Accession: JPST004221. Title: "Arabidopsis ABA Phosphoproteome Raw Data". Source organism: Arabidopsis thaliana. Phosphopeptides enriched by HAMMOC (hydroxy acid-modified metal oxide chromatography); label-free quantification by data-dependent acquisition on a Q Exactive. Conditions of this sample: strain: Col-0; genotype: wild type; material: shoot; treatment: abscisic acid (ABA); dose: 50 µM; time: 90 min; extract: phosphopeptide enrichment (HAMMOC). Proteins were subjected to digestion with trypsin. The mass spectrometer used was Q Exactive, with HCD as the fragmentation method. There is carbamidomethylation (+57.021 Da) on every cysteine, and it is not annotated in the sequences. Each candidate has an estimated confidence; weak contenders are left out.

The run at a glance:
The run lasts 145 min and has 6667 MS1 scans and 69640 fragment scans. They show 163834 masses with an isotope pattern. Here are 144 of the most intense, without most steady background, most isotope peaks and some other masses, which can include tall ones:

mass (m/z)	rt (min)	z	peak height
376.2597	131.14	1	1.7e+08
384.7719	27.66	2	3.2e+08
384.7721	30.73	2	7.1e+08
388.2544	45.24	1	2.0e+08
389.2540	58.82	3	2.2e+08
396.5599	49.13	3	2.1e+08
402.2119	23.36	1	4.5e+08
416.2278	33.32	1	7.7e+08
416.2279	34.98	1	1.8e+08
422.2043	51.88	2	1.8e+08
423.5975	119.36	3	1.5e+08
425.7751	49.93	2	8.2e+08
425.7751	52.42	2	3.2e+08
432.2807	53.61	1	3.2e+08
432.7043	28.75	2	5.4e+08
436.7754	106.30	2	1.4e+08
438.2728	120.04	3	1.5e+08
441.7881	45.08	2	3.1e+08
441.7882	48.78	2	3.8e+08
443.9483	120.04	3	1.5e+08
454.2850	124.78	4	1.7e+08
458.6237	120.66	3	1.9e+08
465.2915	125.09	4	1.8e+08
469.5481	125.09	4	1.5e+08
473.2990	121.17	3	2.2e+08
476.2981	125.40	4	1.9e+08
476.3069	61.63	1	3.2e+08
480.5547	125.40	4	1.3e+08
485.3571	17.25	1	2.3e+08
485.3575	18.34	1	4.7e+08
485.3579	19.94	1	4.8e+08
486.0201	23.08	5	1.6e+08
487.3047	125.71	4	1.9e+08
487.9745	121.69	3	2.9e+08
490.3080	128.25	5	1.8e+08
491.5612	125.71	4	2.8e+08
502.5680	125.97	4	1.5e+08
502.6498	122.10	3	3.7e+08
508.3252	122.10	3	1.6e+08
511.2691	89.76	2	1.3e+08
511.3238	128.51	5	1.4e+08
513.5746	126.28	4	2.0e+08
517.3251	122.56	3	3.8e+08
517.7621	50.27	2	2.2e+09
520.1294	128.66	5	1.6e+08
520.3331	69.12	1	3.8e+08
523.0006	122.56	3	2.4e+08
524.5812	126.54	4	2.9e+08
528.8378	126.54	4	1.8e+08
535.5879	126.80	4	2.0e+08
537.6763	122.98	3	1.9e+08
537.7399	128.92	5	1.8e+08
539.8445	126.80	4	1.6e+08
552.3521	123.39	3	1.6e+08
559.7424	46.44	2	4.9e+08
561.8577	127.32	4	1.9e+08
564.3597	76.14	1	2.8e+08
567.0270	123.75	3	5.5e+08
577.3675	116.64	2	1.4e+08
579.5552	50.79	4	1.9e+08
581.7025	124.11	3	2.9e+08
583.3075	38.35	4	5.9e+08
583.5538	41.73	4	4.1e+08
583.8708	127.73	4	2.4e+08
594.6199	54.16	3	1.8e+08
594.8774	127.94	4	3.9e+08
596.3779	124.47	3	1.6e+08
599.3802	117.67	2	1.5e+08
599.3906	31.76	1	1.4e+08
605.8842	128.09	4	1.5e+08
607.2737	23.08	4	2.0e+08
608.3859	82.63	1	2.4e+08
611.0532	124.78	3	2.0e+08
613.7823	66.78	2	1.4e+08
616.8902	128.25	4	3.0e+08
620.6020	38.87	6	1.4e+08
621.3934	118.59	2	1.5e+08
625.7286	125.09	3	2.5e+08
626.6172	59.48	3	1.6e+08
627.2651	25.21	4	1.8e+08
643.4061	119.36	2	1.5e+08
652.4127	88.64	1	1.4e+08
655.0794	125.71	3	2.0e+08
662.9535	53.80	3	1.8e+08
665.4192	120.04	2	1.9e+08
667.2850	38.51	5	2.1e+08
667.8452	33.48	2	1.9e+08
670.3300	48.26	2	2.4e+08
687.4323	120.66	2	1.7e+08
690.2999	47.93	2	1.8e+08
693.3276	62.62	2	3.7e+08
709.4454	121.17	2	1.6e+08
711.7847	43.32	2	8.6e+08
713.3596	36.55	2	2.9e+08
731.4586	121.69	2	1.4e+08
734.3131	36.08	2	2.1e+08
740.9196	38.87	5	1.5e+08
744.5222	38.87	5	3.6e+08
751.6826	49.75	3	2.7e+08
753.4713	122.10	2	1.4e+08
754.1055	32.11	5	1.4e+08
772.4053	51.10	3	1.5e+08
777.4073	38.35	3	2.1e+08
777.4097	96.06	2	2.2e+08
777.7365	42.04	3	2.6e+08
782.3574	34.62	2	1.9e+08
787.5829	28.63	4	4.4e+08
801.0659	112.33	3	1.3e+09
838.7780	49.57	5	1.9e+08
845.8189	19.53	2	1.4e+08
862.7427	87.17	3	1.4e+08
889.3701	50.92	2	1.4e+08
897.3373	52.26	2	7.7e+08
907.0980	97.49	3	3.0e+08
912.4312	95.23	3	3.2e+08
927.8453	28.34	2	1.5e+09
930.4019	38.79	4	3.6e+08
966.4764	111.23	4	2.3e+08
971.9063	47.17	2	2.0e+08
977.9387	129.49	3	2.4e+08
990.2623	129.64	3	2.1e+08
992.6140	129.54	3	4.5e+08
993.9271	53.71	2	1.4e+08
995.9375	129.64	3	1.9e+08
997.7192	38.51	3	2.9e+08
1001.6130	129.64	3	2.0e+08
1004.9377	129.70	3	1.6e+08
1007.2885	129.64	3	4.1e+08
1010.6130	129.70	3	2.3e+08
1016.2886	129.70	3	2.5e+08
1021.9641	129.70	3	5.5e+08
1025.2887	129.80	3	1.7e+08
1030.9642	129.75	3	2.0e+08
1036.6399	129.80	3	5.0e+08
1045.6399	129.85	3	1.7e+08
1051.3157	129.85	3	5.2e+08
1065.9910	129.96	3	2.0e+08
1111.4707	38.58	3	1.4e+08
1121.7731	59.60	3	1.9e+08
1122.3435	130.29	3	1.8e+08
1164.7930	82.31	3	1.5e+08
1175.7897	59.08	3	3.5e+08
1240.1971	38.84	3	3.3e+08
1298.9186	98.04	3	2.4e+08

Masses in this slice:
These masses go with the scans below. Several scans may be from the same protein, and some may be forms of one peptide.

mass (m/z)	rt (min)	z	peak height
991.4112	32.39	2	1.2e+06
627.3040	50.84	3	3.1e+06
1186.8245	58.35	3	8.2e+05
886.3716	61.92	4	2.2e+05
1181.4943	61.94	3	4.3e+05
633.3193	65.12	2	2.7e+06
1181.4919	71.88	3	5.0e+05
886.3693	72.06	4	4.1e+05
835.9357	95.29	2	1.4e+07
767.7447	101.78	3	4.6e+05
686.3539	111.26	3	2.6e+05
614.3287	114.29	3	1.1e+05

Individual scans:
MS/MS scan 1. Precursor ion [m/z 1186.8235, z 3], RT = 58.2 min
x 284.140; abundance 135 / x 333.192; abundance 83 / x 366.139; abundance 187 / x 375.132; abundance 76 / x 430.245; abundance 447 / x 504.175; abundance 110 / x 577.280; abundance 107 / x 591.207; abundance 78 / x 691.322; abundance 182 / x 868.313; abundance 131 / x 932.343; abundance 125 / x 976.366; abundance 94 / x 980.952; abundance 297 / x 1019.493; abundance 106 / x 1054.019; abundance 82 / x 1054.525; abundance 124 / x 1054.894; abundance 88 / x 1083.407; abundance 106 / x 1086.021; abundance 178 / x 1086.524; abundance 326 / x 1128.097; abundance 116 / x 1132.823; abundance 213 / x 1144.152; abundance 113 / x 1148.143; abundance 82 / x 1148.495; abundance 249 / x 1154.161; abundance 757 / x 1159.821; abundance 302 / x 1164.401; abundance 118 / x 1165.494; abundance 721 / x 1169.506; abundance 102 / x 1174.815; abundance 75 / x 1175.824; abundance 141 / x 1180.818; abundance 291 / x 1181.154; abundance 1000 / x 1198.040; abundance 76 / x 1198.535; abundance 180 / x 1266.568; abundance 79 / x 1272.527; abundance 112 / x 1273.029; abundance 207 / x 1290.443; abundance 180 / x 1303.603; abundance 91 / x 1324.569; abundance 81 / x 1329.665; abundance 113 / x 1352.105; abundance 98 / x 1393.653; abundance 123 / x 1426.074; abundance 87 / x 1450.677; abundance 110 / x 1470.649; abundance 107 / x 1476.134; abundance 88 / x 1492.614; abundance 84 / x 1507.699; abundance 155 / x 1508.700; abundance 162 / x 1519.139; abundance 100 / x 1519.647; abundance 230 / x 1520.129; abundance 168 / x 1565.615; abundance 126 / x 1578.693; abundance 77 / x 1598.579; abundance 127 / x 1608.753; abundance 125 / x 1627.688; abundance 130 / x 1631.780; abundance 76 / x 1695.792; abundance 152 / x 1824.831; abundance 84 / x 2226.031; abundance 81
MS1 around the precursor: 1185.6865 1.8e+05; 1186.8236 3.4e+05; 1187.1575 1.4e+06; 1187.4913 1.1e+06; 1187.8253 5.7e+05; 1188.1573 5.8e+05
Labelled peaks: {"333.192": "y2 +WK", "430.245": "y3 +P", "577.280": "y4 +M[Oxidation]", "691.322": "y5 +N", "1019.493": "y8 +NTI", "1393.653": "y11 +PYN", "1450.677": "y12 +G", "1507.699": "y13 +G", "1608.753": "y14 +T", "1695.792": "y15 +S", "980.952": "y17(2+) +HQ", "1086.021": "y19(2+) +PI", "1198.040": "y21(2+) +GS[Phospho]", "1266.568": "y22(2+) +H", "1352.105": "y25(2+) +GGG", "1519.139": "y28(2+) +SSC", "1164.401": "b12", "1598.579": "b16", "868.313": "b17(2+) +H", "932.343": "b18(2+) +Q", "1054.894": "b21(2+) +STG", "1083.407": "b22(2+) +G", "1329.665": "y11-CH4SO", "1631.780": "y15-CH4SO", "1054.019": "y19-CH4SO(2+)", "375.132": "b4-H2O", "504.175": "b5-H2O", "591.207": "b6-H2O", "1290.443": "b14-H3PO4", "1426.074": "b28-NH3(2+)", "1154.161": "prec-H3PO4(3+)", "1165.494": "prec-CH4SO(3+)", "1180.818": "prec-H2O(3+)", "1181.154": "prec-NH3(3+)", "284.140": "int(PW)", "1054.525": "y19-CH4SO(2+) isotope", "1086.524": "y19(2+) isotope", "1198.535": "y21(2+) isotope", "1508.700": "y13 isotope", "1519.647": "y28(2+) isotope"}
Assignment: GTM[Oxidation]SESSCGGGHGS[Phospho]PIHQSTGGPYNNTINM[Oxidation]PWK, 0.99

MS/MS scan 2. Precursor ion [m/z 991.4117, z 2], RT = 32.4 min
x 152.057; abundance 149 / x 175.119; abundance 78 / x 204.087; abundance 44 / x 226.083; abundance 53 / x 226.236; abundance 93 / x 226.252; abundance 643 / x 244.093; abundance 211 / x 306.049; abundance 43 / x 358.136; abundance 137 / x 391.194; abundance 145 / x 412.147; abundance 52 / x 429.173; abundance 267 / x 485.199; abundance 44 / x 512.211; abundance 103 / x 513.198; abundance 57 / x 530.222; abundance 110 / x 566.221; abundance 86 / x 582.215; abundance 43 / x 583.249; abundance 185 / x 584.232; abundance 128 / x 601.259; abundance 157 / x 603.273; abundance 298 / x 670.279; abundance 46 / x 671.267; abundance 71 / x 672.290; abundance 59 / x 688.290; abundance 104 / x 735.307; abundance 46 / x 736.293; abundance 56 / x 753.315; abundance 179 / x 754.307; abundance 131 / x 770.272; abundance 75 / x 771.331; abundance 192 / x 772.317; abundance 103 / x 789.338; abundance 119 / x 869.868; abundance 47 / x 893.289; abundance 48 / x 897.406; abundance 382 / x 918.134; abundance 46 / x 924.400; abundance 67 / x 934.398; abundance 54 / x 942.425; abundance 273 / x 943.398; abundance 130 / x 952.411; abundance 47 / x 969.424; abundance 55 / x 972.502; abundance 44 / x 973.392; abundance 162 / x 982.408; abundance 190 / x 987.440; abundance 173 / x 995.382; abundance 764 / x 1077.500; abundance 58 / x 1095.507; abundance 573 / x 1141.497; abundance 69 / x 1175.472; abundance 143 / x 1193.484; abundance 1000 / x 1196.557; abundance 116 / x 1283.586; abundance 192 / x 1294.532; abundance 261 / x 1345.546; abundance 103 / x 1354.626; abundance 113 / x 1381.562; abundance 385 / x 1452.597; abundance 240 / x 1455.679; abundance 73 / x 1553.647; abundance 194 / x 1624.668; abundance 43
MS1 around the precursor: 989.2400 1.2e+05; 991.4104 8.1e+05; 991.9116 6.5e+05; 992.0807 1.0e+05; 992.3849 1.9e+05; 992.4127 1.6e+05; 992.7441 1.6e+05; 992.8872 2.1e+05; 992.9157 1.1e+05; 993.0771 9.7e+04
Labelled peaks: {"175.119": "y1 +R", "391.194": "y3 +SE", "603.273": "y5 +PD", "770.272": "y6 +S[Phospho]", "995.382": "y9 +PGA", "1193.484": "y11 +PT", "1294.532": "y12 +T", "1381.562": "y13 +S", "1452.597": "y14 +A", "1553.647": "y15 +T", "869.868": "y17(2+) +NA", "934.398": "y18(2+) +E", "244.093": "b2 +NE", "358.136": "b3 +N", "429.173": "b4 +A", "530.222": "b5 +T", "601.259": "b6 +A", "688.290": "b7 +S", "789.338": "b8 +T", "987.440": "b10 +PT", "672.290": "y6-H3PO4", "897.406": "y9-H3PO4", "1095.507": "y11-H3PO4", "1175.472": "y11-H2O", "1196.557": "y12-H3PO4", "1283.586": "y13-H3PO4", "1354.626": "y14-H3PO4", "1455.679": "y15-H3PO4", "226.083": "b2-H2O", "412.147": "b4-NH3", "512.211": "b5-H2O", "513.198": "b5-NH3", "583.249": "b6-H2O", "584.232": "b6-NH3", "670.279": "b7-H2O", "671.267": "b7-NH3", "771.331": "b8-H2O", "772.317": "b8-NH3", "969.424": "b10-H2O", "942.425": "prec-H3PO4(2+)", "982.408": "prec-H2O(2+)"}
Assignment: NENATASTPTPGAS[Phospho]PDSER, 0.99

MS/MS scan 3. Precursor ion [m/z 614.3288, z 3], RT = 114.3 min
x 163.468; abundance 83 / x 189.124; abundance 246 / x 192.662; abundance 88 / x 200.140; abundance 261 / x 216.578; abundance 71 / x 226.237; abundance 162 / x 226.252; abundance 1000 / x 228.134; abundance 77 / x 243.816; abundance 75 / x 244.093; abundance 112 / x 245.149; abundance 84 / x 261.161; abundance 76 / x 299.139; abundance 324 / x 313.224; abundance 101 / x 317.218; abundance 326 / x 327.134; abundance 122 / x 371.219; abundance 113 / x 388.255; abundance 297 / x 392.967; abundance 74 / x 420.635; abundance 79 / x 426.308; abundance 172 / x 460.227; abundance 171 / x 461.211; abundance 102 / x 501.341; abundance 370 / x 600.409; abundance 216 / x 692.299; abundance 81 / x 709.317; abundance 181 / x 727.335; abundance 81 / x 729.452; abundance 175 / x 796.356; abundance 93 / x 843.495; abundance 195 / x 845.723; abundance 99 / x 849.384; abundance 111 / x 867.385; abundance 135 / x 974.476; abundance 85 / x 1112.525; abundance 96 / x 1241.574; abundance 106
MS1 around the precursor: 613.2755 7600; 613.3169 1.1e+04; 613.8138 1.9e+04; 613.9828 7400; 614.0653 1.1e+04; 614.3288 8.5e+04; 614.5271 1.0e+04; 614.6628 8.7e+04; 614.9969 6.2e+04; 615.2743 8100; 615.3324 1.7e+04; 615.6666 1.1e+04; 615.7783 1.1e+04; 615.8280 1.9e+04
Labelled peaks: {"189.124": "y2 +LG", "317.218": "y3 +K", "388.255": "y4 +A", "501.341": "y5 +L", "600.409": "y6 +V", "729.452": "y7 +E", "843.495": "y8 +N", "327.134": "b2 +YY", "727.335": "b6", "1112.525": "b10", "1241.574": "b11 +E", "709.317": "b6-H2O", "796.356": "b7-H2O", "867.385": "b8-H2O", "299.139": "a2", "200.140": "int(AK)", "228.134": "int(LN)", "244.093": "int(NE)", "313.224": "int(LAK)", "426.308": "int(LAKL)"}
Assignment: YYAETVSALNEVLAKLG, 0.99

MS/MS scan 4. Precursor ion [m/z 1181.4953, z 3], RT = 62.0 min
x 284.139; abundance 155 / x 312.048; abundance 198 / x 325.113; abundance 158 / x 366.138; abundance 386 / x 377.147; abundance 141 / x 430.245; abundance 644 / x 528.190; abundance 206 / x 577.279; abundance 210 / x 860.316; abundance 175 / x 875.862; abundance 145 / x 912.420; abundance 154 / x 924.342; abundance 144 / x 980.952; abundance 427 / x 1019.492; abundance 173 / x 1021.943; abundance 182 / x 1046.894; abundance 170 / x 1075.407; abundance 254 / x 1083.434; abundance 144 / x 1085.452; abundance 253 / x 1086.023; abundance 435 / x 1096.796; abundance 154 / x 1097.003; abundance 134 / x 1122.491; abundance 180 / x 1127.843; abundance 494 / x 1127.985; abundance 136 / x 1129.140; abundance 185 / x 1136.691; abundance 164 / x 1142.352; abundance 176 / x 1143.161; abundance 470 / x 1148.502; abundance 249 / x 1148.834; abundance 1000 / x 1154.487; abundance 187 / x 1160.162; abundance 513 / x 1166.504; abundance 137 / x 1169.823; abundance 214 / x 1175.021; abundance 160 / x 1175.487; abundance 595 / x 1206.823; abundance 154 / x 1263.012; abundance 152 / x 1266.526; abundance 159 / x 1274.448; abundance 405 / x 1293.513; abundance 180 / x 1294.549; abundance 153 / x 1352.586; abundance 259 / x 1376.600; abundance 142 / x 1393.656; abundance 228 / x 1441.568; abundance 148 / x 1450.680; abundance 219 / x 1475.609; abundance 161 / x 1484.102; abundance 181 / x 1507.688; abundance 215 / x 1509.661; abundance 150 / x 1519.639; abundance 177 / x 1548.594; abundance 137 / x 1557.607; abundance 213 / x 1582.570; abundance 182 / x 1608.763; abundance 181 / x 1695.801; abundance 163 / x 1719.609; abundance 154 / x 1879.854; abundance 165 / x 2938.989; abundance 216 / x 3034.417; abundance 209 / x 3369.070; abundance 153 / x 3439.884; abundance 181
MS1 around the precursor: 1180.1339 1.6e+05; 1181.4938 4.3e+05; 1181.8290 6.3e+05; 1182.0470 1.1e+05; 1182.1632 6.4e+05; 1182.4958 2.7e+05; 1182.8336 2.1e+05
Compared with scan 1, this peptide measures about 15.98 Da lighter. Recurring here: that scan's y8, y11, y12, y13, y14, y15, y17(2+) and y19(2+). Shifted by that mass, divided by the ion's charge: that scan's b16 to 1582.570, b17(2+) to 860.316, b18(2+) to 924.342, b21(2+) to 1046.894, b22(2+) to 1075.407.
Labelled peaks: {"430.245": "y3 +PWK", "577.279": "y4 +M[Oxidation]", "1019.492": "y8", "1393.656": "y11 +PYN", "1450.680": "y12 +G", "1507.688": "y13 +G", "1608.763": "y14 +T", "1695.801": "y15 +S", "912.420": "y16(2+) +Q", "980.952": "y17(2+) +H", "1086.023": "y19(2+) +PI", "1475.609": "y27(2+)", "377.147": "b4", "1582.570": "b16", "1719.609": "b17 +H", "860.316": "b17(2+)", "924.342": "b18(2+) +Q", "1046.894": "b21(2+) +STG", "1075.407": "b22(2+) +G", "1274.448": "b14-H3PO4", "1548.594": "b30-NH3(2+)", "1148.834": "prec-H3PO4(3+)", "1160.162": "prec-CH4SO(3+)", "1175.487": "prec-H2O(3+)", "284.139": "int(PW)"}
Assignment: GTMSESSCGGGHGS[Phospho]PIHQSTGGPYNNTINM[Oxidation]PWK, 0.60; else GTMSESS[Phospho]CGGGHGSPIHQSTGGPYNNTINM[Oxidation]PWK, 0.15; else GTMSES[Phospho]SCGGGHGSPIHQSTGGPYNNTINM[Oxidation]PWK, 0.10
The peaks do not settle the modification site.

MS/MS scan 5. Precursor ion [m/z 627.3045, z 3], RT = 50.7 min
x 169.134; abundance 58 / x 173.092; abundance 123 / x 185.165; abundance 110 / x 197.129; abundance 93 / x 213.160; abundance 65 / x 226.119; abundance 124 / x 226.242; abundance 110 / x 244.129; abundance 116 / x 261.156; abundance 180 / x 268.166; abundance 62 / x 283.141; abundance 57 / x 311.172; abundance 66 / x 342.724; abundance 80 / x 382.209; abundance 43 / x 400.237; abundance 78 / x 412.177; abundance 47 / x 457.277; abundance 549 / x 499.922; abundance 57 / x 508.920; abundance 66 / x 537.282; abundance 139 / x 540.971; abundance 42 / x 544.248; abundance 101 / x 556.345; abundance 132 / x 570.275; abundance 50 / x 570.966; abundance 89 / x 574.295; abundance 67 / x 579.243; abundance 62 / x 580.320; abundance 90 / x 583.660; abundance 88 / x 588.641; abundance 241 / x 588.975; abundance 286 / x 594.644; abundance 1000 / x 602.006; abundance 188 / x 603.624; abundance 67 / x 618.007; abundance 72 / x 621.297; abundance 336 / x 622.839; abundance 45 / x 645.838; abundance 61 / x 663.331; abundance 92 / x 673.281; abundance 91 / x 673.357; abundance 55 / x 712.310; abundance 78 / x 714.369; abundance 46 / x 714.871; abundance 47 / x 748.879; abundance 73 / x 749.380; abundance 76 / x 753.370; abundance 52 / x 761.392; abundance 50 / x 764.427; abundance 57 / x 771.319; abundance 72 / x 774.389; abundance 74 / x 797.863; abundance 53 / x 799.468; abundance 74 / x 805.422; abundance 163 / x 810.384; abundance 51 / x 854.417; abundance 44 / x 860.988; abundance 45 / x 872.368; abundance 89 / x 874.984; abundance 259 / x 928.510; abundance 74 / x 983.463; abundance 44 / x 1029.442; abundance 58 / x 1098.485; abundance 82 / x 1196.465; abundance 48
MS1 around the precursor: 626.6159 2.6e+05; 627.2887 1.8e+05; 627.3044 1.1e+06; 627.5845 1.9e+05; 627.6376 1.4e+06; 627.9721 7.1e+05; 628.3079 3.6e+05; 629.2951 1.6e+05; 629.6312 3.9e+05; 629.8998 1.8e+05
Labelled peaks: {"261.156": "y2 +NK", "457.277": "y4 +PV", "556.345": "y5 +V", "342.724": "y6(2+) +K", "799.468": "y7 +D", "400.237": "y7(2+)", "928.510": "y8 +E", "645.838": "y11(2+) +NFT", "714.369": "y12(2+) +H", "797.863": "y13(2+) +S[Phospho]", "854.417": "y14(2+) +L", "603.624": "y15(3+) +T", "173.092": "b2 +AT", "1196.465": "b10", "712.310": "b12(2+) +KV", "810.384": "b14(2+) +PV", "244.129": "y2-NH3", "748.879": "y13-H3PO4(2+)", "805.422": "y14-H3PO4(2+)", "268.166": "b3-H2O", "753.370": "b7-H3PO4", "983.463": "b9-H3PO4", "1098.485": "b10-H3PO4", "663.331": "b12-H3PO4(2+)", "761.392": "b14-H3PO4(2+)", "594.644": "prec-H3PO4(3+)", "621.297": "prec-H2O(3+)", "169.134": "int(VP-CO)", "197.129": "int(VP)", "311.172": "int(PVN)", "714.871": "y12(2+) isotope", "749.380": "y13-H3PO4(2+) isotope"}
Assignment: ATLS[Phospho]HNFTEDKVPVNK, 0.99

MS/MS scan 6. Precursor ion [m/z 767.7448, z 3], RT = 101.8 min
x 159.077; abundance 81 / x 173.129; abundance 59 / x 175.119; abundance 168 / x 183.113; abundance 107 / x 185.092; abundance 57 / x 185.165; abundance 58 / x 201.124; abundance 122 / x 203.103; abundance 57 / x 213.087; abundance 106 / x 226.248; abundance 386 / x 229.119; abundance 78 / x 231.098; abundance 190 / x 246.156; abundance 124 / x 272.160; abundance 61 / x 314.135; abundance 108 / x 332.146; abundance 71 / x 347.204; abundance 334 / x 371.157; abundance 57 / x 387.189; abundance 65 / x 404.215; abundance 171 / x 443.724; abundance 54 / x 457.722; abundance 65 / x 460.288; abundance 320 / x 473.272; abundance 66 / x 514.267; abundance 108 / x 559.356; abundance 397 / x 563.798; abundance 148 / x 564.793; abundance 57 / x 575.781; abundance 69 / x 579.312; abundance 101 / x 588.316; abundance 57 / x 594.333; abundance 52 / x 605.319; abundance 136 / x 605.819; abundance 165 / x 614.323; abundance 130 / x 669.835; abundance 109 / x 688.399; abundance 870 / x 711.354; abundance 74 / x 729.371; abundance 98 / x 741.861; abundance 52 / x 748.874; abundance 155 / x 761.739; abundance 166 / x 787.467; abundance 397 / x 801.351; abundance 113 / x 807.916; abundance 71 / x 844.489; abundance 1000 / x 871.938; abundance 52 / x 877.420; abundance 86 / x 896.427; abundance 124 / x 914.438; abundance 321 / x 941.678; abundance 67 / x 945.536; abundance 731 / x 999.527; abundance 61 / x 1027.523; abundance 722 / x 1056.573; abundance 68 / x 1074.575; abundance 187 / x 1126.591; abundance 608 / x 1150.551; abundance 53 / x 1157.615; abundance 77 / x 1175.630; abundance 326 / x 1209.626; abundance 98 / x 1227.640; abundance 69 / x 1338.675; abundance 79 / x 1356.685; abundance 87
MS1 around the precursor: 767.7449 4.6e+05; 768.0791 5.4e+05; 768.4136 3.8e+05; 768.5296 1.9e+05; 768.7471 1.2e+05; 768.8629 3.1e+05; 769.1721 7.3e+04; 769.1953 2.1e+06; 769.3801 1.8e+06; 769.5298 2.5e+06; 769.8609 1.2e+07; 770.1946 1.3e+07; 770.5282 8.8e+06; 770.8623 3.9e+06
Labelled peaks: {"175.119": "y1 +R", "246.156": "y2 +A", "347.204": "y3 +T", "460.288": "y4 +L", "559.356": "y5 +V", "688.399": "y6 +E", "787.467": "y7 +V", "844.489": "y8 +G", "945.536": "y9 +T", "473.272": "y9(2+)", "1074.575": "y10 +E", "1175.630": "y11 +T", "588.316": "y11(2+)", "159.077": "b2 +SA", "801.351": "b7", "914.438": "b8 +L", "457.722": "b8(2+)", "1027.523": "b9 +L", "514.267": "b9(2+)", "1126.591": "b10 +V", "563.798": "b10(2+)", "1227.640": "b11 +T", "614.323": "b11(2+)", "1356.685": "b12 +E", "729.371": "b13(2+) +T", "871.938": "b16(2+) +GVE", "1056.573": "y10-H2O", "1157.615": "y11-H2O", "579.312": "y11-H2O(2+)", "999.527": "y18-NH3(2+)", "896.427": "b8-H2O", "1209.626": "b11-H2O", "605.319": "b11-H2O(2+)", "1338.675": "b12-H2O", "669.835": "b12-H2O(2+)", "748.874": "b14-H2O(2+)", "761.739": "prec-H2O(3+)", "173.129": "int(VT-CO)", "183.113": "int(VT-H2O)", "201.124": "int(VT)", "203.103": "int(TE-CO)", "213.087": "int(TE-H2O)", "229.119": "int(VE)", "231.098": "int(TE)", "314.135": "int(TET-H2O)", "332.146": "int(TET)", "387.189": "int(ETGV)", "605.819": "b11-H2O(2+) isotope"}
Assignment: SAQFEHTLLVTETGVEVLTAR, 0.99

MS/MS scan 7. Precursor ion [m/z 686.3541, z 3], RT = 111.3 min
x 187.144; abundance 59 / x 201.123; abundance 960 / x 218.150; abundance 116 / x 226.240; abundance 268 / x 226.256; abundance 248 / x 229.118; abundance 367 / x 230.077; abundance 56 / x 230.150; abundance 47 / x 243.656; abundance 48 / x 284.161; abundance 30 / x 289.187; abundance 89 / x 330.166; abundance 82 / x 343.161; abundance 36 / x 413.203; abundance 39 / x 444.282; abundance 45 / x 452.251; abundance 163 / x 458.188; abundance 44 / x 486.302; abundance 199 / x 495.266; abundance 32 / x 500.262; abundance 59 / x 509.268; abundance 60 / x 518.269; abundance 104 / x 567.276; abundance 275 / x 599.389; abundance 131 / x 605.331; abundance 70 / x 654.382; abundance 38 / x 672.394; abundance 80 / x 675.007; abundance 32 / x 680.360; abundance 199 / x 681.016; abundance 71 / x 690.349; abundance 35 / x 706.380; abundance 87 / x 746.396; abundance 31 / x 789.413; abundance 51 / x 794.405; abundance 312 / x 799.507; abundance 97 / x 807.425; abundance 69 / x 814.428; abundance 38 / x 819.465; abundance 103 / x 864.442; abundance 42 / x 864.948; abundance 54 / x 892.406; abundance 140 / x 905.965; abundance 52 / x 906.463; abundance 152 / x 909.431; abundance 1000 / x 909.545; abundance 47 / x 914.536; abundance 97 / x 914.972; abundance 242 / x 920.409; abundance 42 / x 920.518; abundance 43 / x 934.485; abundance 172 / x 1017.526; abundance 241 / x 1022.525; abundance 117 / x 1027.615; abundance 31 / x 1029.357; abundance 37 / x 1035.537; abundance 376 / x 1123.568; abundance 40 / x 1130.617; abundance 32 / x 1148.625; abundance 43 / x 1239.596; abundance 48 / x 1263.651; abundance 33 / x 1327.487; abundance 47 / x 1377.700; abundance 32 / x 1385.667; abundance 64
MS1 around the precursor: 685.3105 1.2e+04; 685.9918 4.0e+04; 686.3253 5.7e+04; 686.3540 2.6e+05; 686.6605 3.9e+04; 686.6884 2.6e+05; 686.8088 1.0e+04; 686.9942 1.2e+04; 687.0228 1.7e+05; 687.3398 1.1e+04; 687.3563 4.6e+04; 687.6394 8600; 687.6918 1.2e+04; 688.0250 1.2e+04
Labelled peaks: {"218.150": "y2 +AK", "289.187": "y3 +A", "452.251": "y4 +Y", "567.276": "y5 +D", "680.360": "y6 +L", "794.405": "y7 +N", "909.431": "y8 +D", "1022.525": "y9 +I", "1123.568": "y10 +T", "1385.667": "y12 +FD", "864.442": "y15(2+) +TKL", "914.972": "y16(2+) +T", "229.118": "b2 +DL", "330.166": "b3 +T", "672.394": "b6 +TKL", "819.465": "b7 +F", "934.485": "b8 +D", "1035.537": "b9 +T", "518.269": "b9(2+)", "1148.625": "b10 +I", "1263.651": "b11 +D", "1377.700": "b12 +N", "892.406": "y8-NH3", "905.965": "y16-H2O(2+)", "906.463": "y16-NH3(2+)", "413.203": "b4-H2O", "654.382": "b6-H2O", "1017.526": "b9-H2O", "509.268": "b9-H2O(2+)", "1130.617": "b10-H2O", "201.123": "a2", "230.077": "int(DN)", "230.150": "int(TK)", "343.161": "int(IDN)", "444.282": "int(LTTK)", "458.188": "int(DNLD)", "864.948": "y15(2+) isotope"}
Assignment: DLTTKLFDTIDNLDYAAK, 0.99

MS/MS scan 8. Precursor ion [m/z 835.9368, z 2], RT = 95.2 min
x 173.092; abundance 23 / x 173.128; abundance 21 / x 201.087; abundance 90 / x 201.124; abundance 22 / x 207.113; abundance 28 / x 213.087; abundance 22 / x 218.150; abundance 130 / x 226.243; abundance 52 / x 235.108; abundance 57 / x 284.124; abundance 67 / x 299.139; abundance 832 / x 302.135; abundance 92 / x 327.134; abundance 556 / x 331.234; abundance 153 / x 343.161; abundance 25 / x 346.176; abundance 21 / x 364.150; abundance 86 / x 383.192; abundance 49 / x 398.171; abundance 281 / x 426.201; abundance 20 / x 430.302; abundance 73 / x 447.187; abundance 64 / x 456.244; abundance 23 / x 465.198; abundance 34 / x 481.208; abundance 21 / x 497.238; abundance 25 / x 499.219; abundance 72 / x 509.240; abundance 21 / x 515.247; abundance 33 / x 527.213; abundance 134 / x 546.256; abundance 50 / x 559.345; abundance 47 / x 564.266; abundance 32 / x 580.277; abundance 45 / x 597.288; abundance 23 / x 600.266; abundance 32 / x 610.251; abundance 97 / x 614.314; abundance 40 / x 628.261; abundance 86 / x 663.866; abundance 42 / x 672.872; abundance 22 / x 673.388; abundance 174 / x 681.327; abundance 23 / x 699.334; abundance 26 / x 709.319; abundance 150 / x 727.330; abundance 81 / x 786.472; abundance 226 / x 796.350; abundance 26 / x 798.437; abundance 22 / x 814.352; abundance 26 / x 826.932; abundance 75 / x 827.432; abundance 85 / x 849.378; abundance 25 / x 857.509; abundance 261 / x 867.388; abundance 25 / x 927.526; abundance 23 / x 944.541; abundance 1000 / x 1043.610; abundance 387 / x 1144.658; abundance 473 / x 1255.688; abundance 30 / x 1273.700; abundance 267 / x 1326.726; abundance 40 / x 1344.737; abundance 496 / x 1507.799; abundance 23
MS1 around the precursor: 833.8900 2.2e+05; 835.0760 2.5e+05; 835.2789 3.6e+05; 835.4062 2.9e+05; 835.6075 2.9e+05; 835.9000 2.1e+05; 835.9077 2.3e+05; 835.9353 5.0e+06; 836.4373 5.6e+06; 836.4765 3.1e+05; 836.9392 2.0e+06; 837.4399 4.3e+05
Relative to scan 3, the neutral mass is about 170.11 Da lighter. Shared peaks include scan 3's b2 and b6. Moved by the same mass: that scan's y4 to 218.150 (y2 here), y5 to 331.234 (y3 here), y6 to 430.302 (y4 here), y7 to 559.345 (y5 here), y8 to 673.388 (y6 here).
Labelled peaks: {"218.150": "y2 +AK", "331.234": "y3 +L", "430.302": "y4 +V", "559.345": "y5 +E", "673.388": "y6 +N", "786.472": "y7 +L", "857.509": "y8 +A", "944.541": "y9 +S", "1043.610": "y10 +V", "1144.658": "y11 +T", "1273.700": "y12 +E", "1344.737": "y13 +A", "672.872": "y13(2+)", "1507.799": "y14 +Y", "327.134": "b2 +YY", "398.171": "b3 +A", "527.213": "b4 +E", "628.261": "b5 +T", "727.330": "b6 +V", "201.124": "y2-NH3", "1255.688": "y12-H2O", "1326.726": "y13-H2O", "663.866": "y13-H2O(2+)", "610.251": "b5-H2O", "709.319": "b6-H2O", "796.350": "b7-H2O", "867.388": "b8-H2O", "299.139": "a2", "499.219": "a4", "600.266": "a5", "699.334": "a6", "826.932": "prec-H2O(2+)", "173.092": "int(AE-CO)", "201.087": "int(AE)", "207.113": "int(YA-CO)", "235.108": "int(YA)", "284.124": "int(AET-H2O)", "302.135": "int(AET)", "343.161": "int(NEV)", "364.150": "int(YAE)", "456.244": "int(LNEV)", "465.198": "int(YAET)", "827.432": "prec-H2O(2+) isotope"}
Assignment: YYAETVSALNEVLAK, 0.99

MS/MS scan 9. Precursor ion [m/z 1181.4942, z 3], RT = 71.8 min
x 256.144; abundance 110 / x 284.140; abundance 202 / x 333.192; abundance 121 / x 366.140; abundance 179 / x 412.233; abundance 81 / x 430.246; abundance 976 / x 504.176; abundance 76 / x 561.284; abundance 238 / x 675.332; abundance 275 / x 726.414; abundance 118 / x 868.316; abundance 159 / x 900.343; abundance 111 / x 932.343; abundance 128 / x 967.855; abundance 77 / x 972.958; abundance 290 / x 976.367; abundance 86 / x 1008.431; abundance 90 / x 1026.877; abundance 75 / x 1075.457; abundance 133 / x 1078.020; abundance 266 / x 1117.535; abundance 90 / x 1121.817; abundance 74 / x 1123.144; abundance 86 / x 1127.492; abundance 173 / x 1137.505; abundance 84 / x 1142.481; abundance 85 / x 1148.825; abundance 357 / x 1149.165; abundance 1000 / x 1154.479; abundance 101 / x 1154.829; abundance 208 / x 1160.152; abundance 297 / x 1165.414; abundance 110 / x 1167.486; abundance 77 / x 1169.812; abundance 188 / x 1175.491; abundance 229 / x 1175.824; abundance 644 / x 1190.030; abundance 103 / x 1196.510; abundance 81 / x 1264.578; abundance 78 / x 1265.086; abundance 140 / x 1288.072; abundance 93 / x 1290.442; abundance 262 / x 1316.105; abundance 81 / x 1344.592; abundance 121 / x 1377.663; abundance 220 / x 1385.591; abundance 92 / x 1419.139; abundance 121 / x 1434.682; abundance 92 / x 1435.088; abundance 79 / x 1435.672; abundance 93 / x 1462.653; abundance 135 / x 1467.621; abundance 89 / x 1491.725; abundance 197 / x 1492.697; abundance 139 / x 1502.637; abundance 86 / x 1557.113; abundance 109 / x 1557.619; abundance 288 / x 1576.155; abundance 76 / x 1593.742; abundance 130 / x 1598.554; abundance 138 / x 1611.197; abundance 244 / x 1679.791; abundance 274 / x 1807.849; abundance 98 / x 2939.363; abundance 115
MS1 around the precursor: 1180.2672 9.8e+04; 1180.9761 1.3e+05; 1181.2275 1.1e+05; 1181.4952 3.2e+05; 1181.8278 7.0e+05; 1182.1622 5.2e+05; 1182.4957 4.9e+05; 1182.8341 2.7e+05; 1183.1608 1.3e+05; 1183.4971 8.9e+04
Against scan 1, this peptide measures about 15.99 Da lighter. Recurring here: that scan's b16, b17(2+), b18(2+), y2 and y3. Shifted by that mass: scan 1's y4 to 561.284, y5 to 675.332, y11 to 1377.663, y12 to 1434.682, y13 to 1491.725.
Labelled peaks: {"333.192": "y2 +WK", "430.246": "y3 +P", "561.284": "y4 +M", "675.332": "y5 +N", "1117.535": "y9", "1377.663": "y11 +PY", "1434.682": "y12 +G", "1491.725": "y13 +G", "1679.791": "y15 +ST", "1807.849": "y16 +Q", "972.958": "y17(2+) +H", "1078.020": "y19(2+) +PI", "1190.030": "y21(2+) +GS[Phospho]", "1467.621": "y27(2+)", "1598.554": "b16", "868.316": "b17(2+) +H", "932.343": "b18(2+) +Q", "1557.113": "b30(2+)", "412.233": "y3-H2O", "1502.637": "y28-NH3(2+)", "504.176": "b5-H2O", "1290.442": "b14-H3PO4", "1385.591": "b28-H3PO4(2+)", "1148.825": "prec-H3PO4(3+)", "1160.152": "prec-CH4SO(3+)", "1175.491": "prec-H2O(3+)", "1175.824": "prec-NH3(3+)", "256.144": "int(PW-CO)", "284.140": "int(PW)", "1149.165": "prec-H3PO4(3+) isotope", "1557.619": "b30(2+) isotope"}
Assignment: GTM[Oxidation]SESSCGGGHGS[Phospho]PIHQSTGGPYNNTINMPWK, 0.85

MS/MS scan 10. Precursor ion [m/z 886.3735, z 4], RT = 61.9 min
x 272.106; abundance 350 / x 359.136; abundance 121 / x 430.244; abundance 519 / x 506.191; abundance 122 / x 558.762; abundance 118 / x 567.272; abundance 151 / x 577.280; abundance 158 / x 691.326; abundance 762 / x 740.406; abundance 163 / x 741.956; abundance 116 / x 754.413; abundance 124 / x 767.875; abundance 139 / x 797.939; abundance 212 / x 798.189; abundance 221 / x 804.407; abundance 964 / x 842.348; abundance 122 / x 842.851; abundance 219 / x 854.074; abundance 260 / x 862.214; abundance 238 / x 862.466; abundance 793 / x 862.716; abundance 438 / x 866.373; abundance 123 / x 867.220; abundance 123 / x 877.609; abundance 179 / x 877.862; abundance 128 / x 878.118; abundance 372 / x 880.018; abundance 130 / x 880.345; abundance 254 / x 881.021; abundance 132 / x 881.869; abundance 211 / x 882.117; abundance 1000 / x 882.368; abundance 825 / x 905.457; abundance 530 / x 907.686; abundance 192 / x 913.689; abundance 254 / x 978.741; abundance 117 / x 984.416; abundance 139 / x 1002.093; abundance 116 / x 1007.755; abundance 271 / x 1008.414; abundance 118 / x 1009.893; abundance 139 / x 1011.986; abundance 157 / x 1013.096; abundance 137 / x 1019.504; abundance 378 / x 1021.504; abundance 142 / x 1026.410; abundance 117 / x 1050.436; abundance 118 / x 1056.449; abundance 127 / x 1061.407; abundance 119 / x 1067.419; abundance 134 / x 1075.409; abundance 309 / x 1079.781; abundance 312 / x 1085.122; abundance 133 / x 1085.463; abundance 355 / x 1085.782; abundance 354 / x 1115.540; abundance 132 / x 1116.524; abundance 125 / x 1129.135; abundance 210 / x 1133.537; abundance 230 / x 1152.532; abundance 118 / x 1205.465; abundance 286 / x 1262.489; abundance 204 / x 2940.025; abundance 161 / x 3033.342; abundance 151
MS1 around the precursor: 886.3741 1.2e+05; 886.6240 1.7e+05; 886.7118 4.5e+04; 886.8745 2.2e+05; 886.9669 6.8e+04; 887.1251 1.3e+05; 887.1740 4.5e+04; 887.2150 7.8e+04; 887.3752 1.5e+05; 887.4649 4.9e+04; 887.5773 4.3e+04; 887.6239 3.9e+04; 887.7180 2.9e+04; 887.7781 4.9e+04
Against scan 1, this peptide measures about 15.98 Da lighter. The peaks in common include that scan's y3, y4, y5 and y8. Shifted by that mass, divided by the ion's charge: that scan's b22(2+) to 1075.409.
Labelled peaks: {"430.244": "y3 +PWK", "577.280": "y4 +M[Oxidation]", "691.326": "y5 +N", "804.407": "y6 +I", "905.457": "y7 +T", "1019.504": "y8 +N", "1133.537": "y9 +N", "567.272": "y9(2+)", "1013.096": "y28(3+)", "1085.122": "y30(3+) +SE", "506.191": "b5", "1075.409": "b22(2+)", "1205.465": "b24(2+) +PY", "1262.489": "b25(2+) +N", "880.018": "b26(3+) +N", "913.689": "b27(3+) +T", "740.406": "y6-CH4SO", "1115.540": "y9-H2O", "1116.524": "y9-NH3", "558.762": "y9-NH3(2+)", "272.106": "b3-H2O", "359.136": "b4-H2O", "1026.410": "b22-H3PO4(2+)", "881.869": "prec-H2O(4+)", "882.117": "prec-NH3(4+)", "880.345": "b26(3+) isotope", "882.368": "prec-NH3(4+) isotope", "1085.463": "y30(3+) isotope"}
Assignment: GTMSESSCGGGHGS[Phospho]PIHQSTGGPYNNTINM[Oxidation]PWK, 0.60; else GTMSESS[Phospho]CGGGHGSPIHQSTGGPYNNTINM[Oxidation]PWK, 0.10; else GTMSESSCGGGHGSPIHQS[Phospho]TGGPYNNTINM[Oxidation]PWK, 0.10; else GTMSES[Phospho]SCGGGHGSPIHQSTGGPYNNTINM[Oxidation]PWK, 0.05
The peaks do not settle the modification site.

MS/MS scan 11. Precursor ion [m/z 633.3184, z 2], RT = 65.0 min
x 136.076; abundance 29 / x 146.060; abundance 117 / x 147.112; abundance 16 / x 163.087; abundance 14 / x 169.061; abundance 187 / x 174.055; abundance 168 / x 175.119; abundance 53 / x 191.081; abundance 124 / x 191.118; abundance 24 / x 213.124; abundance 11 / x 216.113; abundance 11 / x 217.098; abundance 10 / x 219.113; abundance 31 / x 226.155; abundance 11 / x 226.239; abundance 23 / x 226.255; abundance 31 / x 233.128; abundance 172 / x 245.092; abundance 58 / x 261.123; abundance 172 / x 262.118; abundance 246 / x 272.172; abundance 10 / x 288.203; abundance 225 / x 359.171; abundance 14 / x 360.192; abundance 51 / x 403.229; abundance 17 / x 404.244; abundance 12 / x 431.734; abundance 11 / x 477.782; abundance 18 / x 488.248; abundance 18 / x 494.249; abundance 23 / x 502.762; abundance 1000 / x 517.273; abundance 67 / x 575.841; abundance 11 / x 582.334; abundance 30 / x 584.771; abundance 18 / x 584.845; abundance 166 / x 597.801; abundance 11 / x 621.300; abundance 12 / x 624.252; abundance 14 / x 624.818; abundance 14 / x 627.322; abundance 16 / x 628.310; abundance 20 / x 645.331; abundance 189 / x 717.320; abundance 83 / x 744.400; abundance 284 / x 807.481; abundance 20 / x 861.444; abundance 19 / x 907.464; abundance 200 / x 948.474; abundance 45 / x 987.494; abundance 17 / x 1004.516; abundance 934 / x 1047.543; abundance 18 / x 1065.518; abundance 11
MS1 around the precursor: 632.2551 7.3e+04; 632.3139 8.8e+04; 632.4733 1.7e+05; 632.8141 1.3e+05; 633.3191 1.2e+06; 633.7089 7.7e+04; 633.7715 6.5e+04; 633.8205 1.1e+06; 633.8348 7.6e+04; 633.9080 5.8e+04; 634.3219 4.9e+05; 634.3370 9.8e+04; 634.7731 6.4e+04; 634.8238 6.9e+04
Labelled peaks: {"175.119": "y1 +R", "288.203": "y2 +L", "403.229": "y3 +D", "517.273": "y4 +N", "645.331": "y5 +Q", "744.400": "y6 +V", "907.464": "y7 +Y", "1004.516": "y8 +P", "502.762": "y8(2+)", "597.801": "y9(2+) +W[Trp->Kynurenin]", "262.118": "b2 +AW[Trp->Kynurenin]", "359.171": "b3 +P", "621.300": "b5 +YV", "627.322": "y5-H2O", "628.310": "y5-NH3", "987.494": "y8-NH3", "494.249": "y8-NH3(2+)", "233.128": "int(PY-CO)", "261.123": "int(PY)", "360.192": "int(PYV)", "488.248": "int(PYVQ)", "717.320": "int(PYVQND)", "136.076": "immonium Y"}
Assignment: AW[Trp->Kynurenin]PYVQNDLR, 0.90

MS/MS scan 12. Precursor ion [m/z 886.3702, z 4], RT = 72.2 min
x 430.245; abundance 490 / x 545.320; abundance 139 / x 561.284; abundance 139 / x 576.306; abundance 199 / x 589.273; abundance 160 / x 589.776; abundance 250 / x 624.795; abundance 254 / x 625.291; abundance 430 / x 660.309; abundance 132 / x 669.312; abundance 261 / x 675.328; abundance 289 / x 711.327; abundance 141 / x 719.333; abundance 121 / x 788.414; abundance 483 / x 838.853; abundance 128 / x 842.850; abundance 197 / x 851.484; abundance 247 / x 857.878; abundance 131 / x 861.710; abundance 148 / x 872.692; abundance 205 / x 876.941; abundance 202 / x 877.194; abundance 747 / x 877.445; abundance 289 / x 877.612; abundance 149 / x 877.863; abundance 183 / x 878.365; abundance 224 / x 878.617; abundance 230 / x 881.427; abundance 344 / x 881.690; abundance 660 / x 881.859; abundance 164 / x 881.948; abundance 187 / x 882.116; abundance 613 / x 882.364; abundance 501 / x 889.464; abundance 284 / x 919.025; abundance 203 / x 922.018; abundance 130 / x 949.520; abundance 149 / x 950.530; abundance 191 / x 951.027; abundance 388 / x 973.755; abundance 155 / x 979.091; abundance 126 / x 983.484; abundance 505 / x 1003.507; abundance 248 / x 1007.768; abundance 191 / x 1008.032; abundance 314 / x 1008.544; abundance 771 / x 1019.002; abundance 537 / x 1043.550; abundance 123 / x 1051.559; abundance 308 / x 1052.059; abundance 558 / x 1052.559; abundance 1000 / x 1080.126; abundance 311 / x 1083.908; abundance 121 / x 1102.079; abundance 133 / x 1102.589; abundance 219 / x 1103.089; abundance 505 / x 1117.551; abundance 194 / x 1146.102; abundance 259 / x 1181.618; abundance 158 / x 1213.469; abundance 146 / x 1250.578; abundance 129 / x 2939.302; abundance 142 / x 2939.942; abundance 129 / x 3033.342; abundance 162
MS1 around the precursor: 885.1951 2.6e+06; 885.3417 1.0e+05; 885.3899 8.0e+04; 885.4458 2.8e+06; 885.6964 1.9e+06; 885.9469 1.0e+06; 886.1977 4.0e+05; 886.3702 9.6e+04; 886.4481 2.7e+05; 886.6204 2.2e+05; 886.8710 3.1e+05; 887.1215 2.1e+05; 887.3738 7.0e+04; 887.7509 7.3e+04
Labelled peaks: {"430.245": "y3 +PWK", "561.284": "y4 +M", "675.328": "y5 +N", "788.414": "y6 +I", "889.464": "y7 +T", "1003.507": "y8 +N", "1117.551": "y9 +N", "1007.768": "y28(3+)", "1213.469": "b24(2+)", "919.025": "b27(3+) +NNT", "882.116": "prec-NH3(4+)", "882.364": "prec-NH3(4+) isotope"}
Assignment: GTM[Oxidation]SESSCGGGHGS[Phospho]PIHQSTGGPYNNTINMPWK, 0.35; else GTM[Oxidation]S[Phospho]ESSCGGGHGSPIHQSTGGPYNNTINMPWK, 0.15; else GTM[Oxidation]SES[Phospho]SCGGGHGSPIHQSTGGPYNNTINMPWK, 0.10; else GTM[Oxidation]SESS[Phospho]CGGGHGSPIHQSTGGPYNNTINMPWK, 0.10
The peaks do not settle the modification site.

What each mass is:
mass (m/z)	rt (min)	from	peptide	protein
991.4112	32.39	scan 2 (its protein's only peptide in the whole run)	NENATASTPTPGAS[Phospho]PDSER	Uncharacterized protein (Q9LHM0) (rests on one peptide)
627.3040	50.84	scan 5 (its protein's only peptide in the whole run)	ATLS[Phospho]HNFTEDKVPVNK	CALS3 (rests on one peptide)
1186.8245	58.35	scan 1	GTM[Oxidation]SESSCGGGHGS[Phospho]PIHQSTGGPYNNTINM[Oxidation]PWK	AHL10
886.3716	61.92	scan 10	GTMSESSCGGGHGS[Phospho]PIHQSTGGPYNNTINM[Oxidation]PWK (site uncertain)	AHL10
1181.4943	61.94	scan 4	GTMSESSCGGGHGS[Phospho]PIHQSTGGPYNNTINM[Oxidation]PWK (site uncertain)	AHL10
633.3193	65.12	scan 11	AW[Trp->Kynurenin]PYVQNDLR	PSBQ1 (or a close relative)
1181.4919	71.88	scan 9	GTM[Oxidation]SESSCGGGHGS[Phospho]PIHQSTGGPYNNTINMPWK	AHL10
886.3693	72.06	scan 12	GTM[Oxidation]SESSCGGGHGS[Phospho]PIHQSTGGPYNNTINMPWK (only a guess)	AHL10, if the peptide is right
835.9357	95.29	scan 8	YYAETVSALNEVLAK	PSBQ1
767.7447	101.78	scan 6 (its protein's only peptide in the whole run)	SAQFEHTLLVTETGVEVLTAR	MAP1A (rests on one peptide)
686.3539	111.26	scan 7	DLTTKLFDTIDNLDYAAK	PSBQ1
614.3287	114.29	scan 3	YYAETVSALNEVLAKLG	PSBQ1

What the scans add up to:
- Scans 3, 7, 8 and 11: 4 peptides of Oxygen-evolving enhancer protein 3-1, chloroplastic (PSBQ1, Q9XFT3). These scans cover residues 145-154, 181-198 and 208-224 of its 224 residues. 1 of the peptides could also come from a close relative.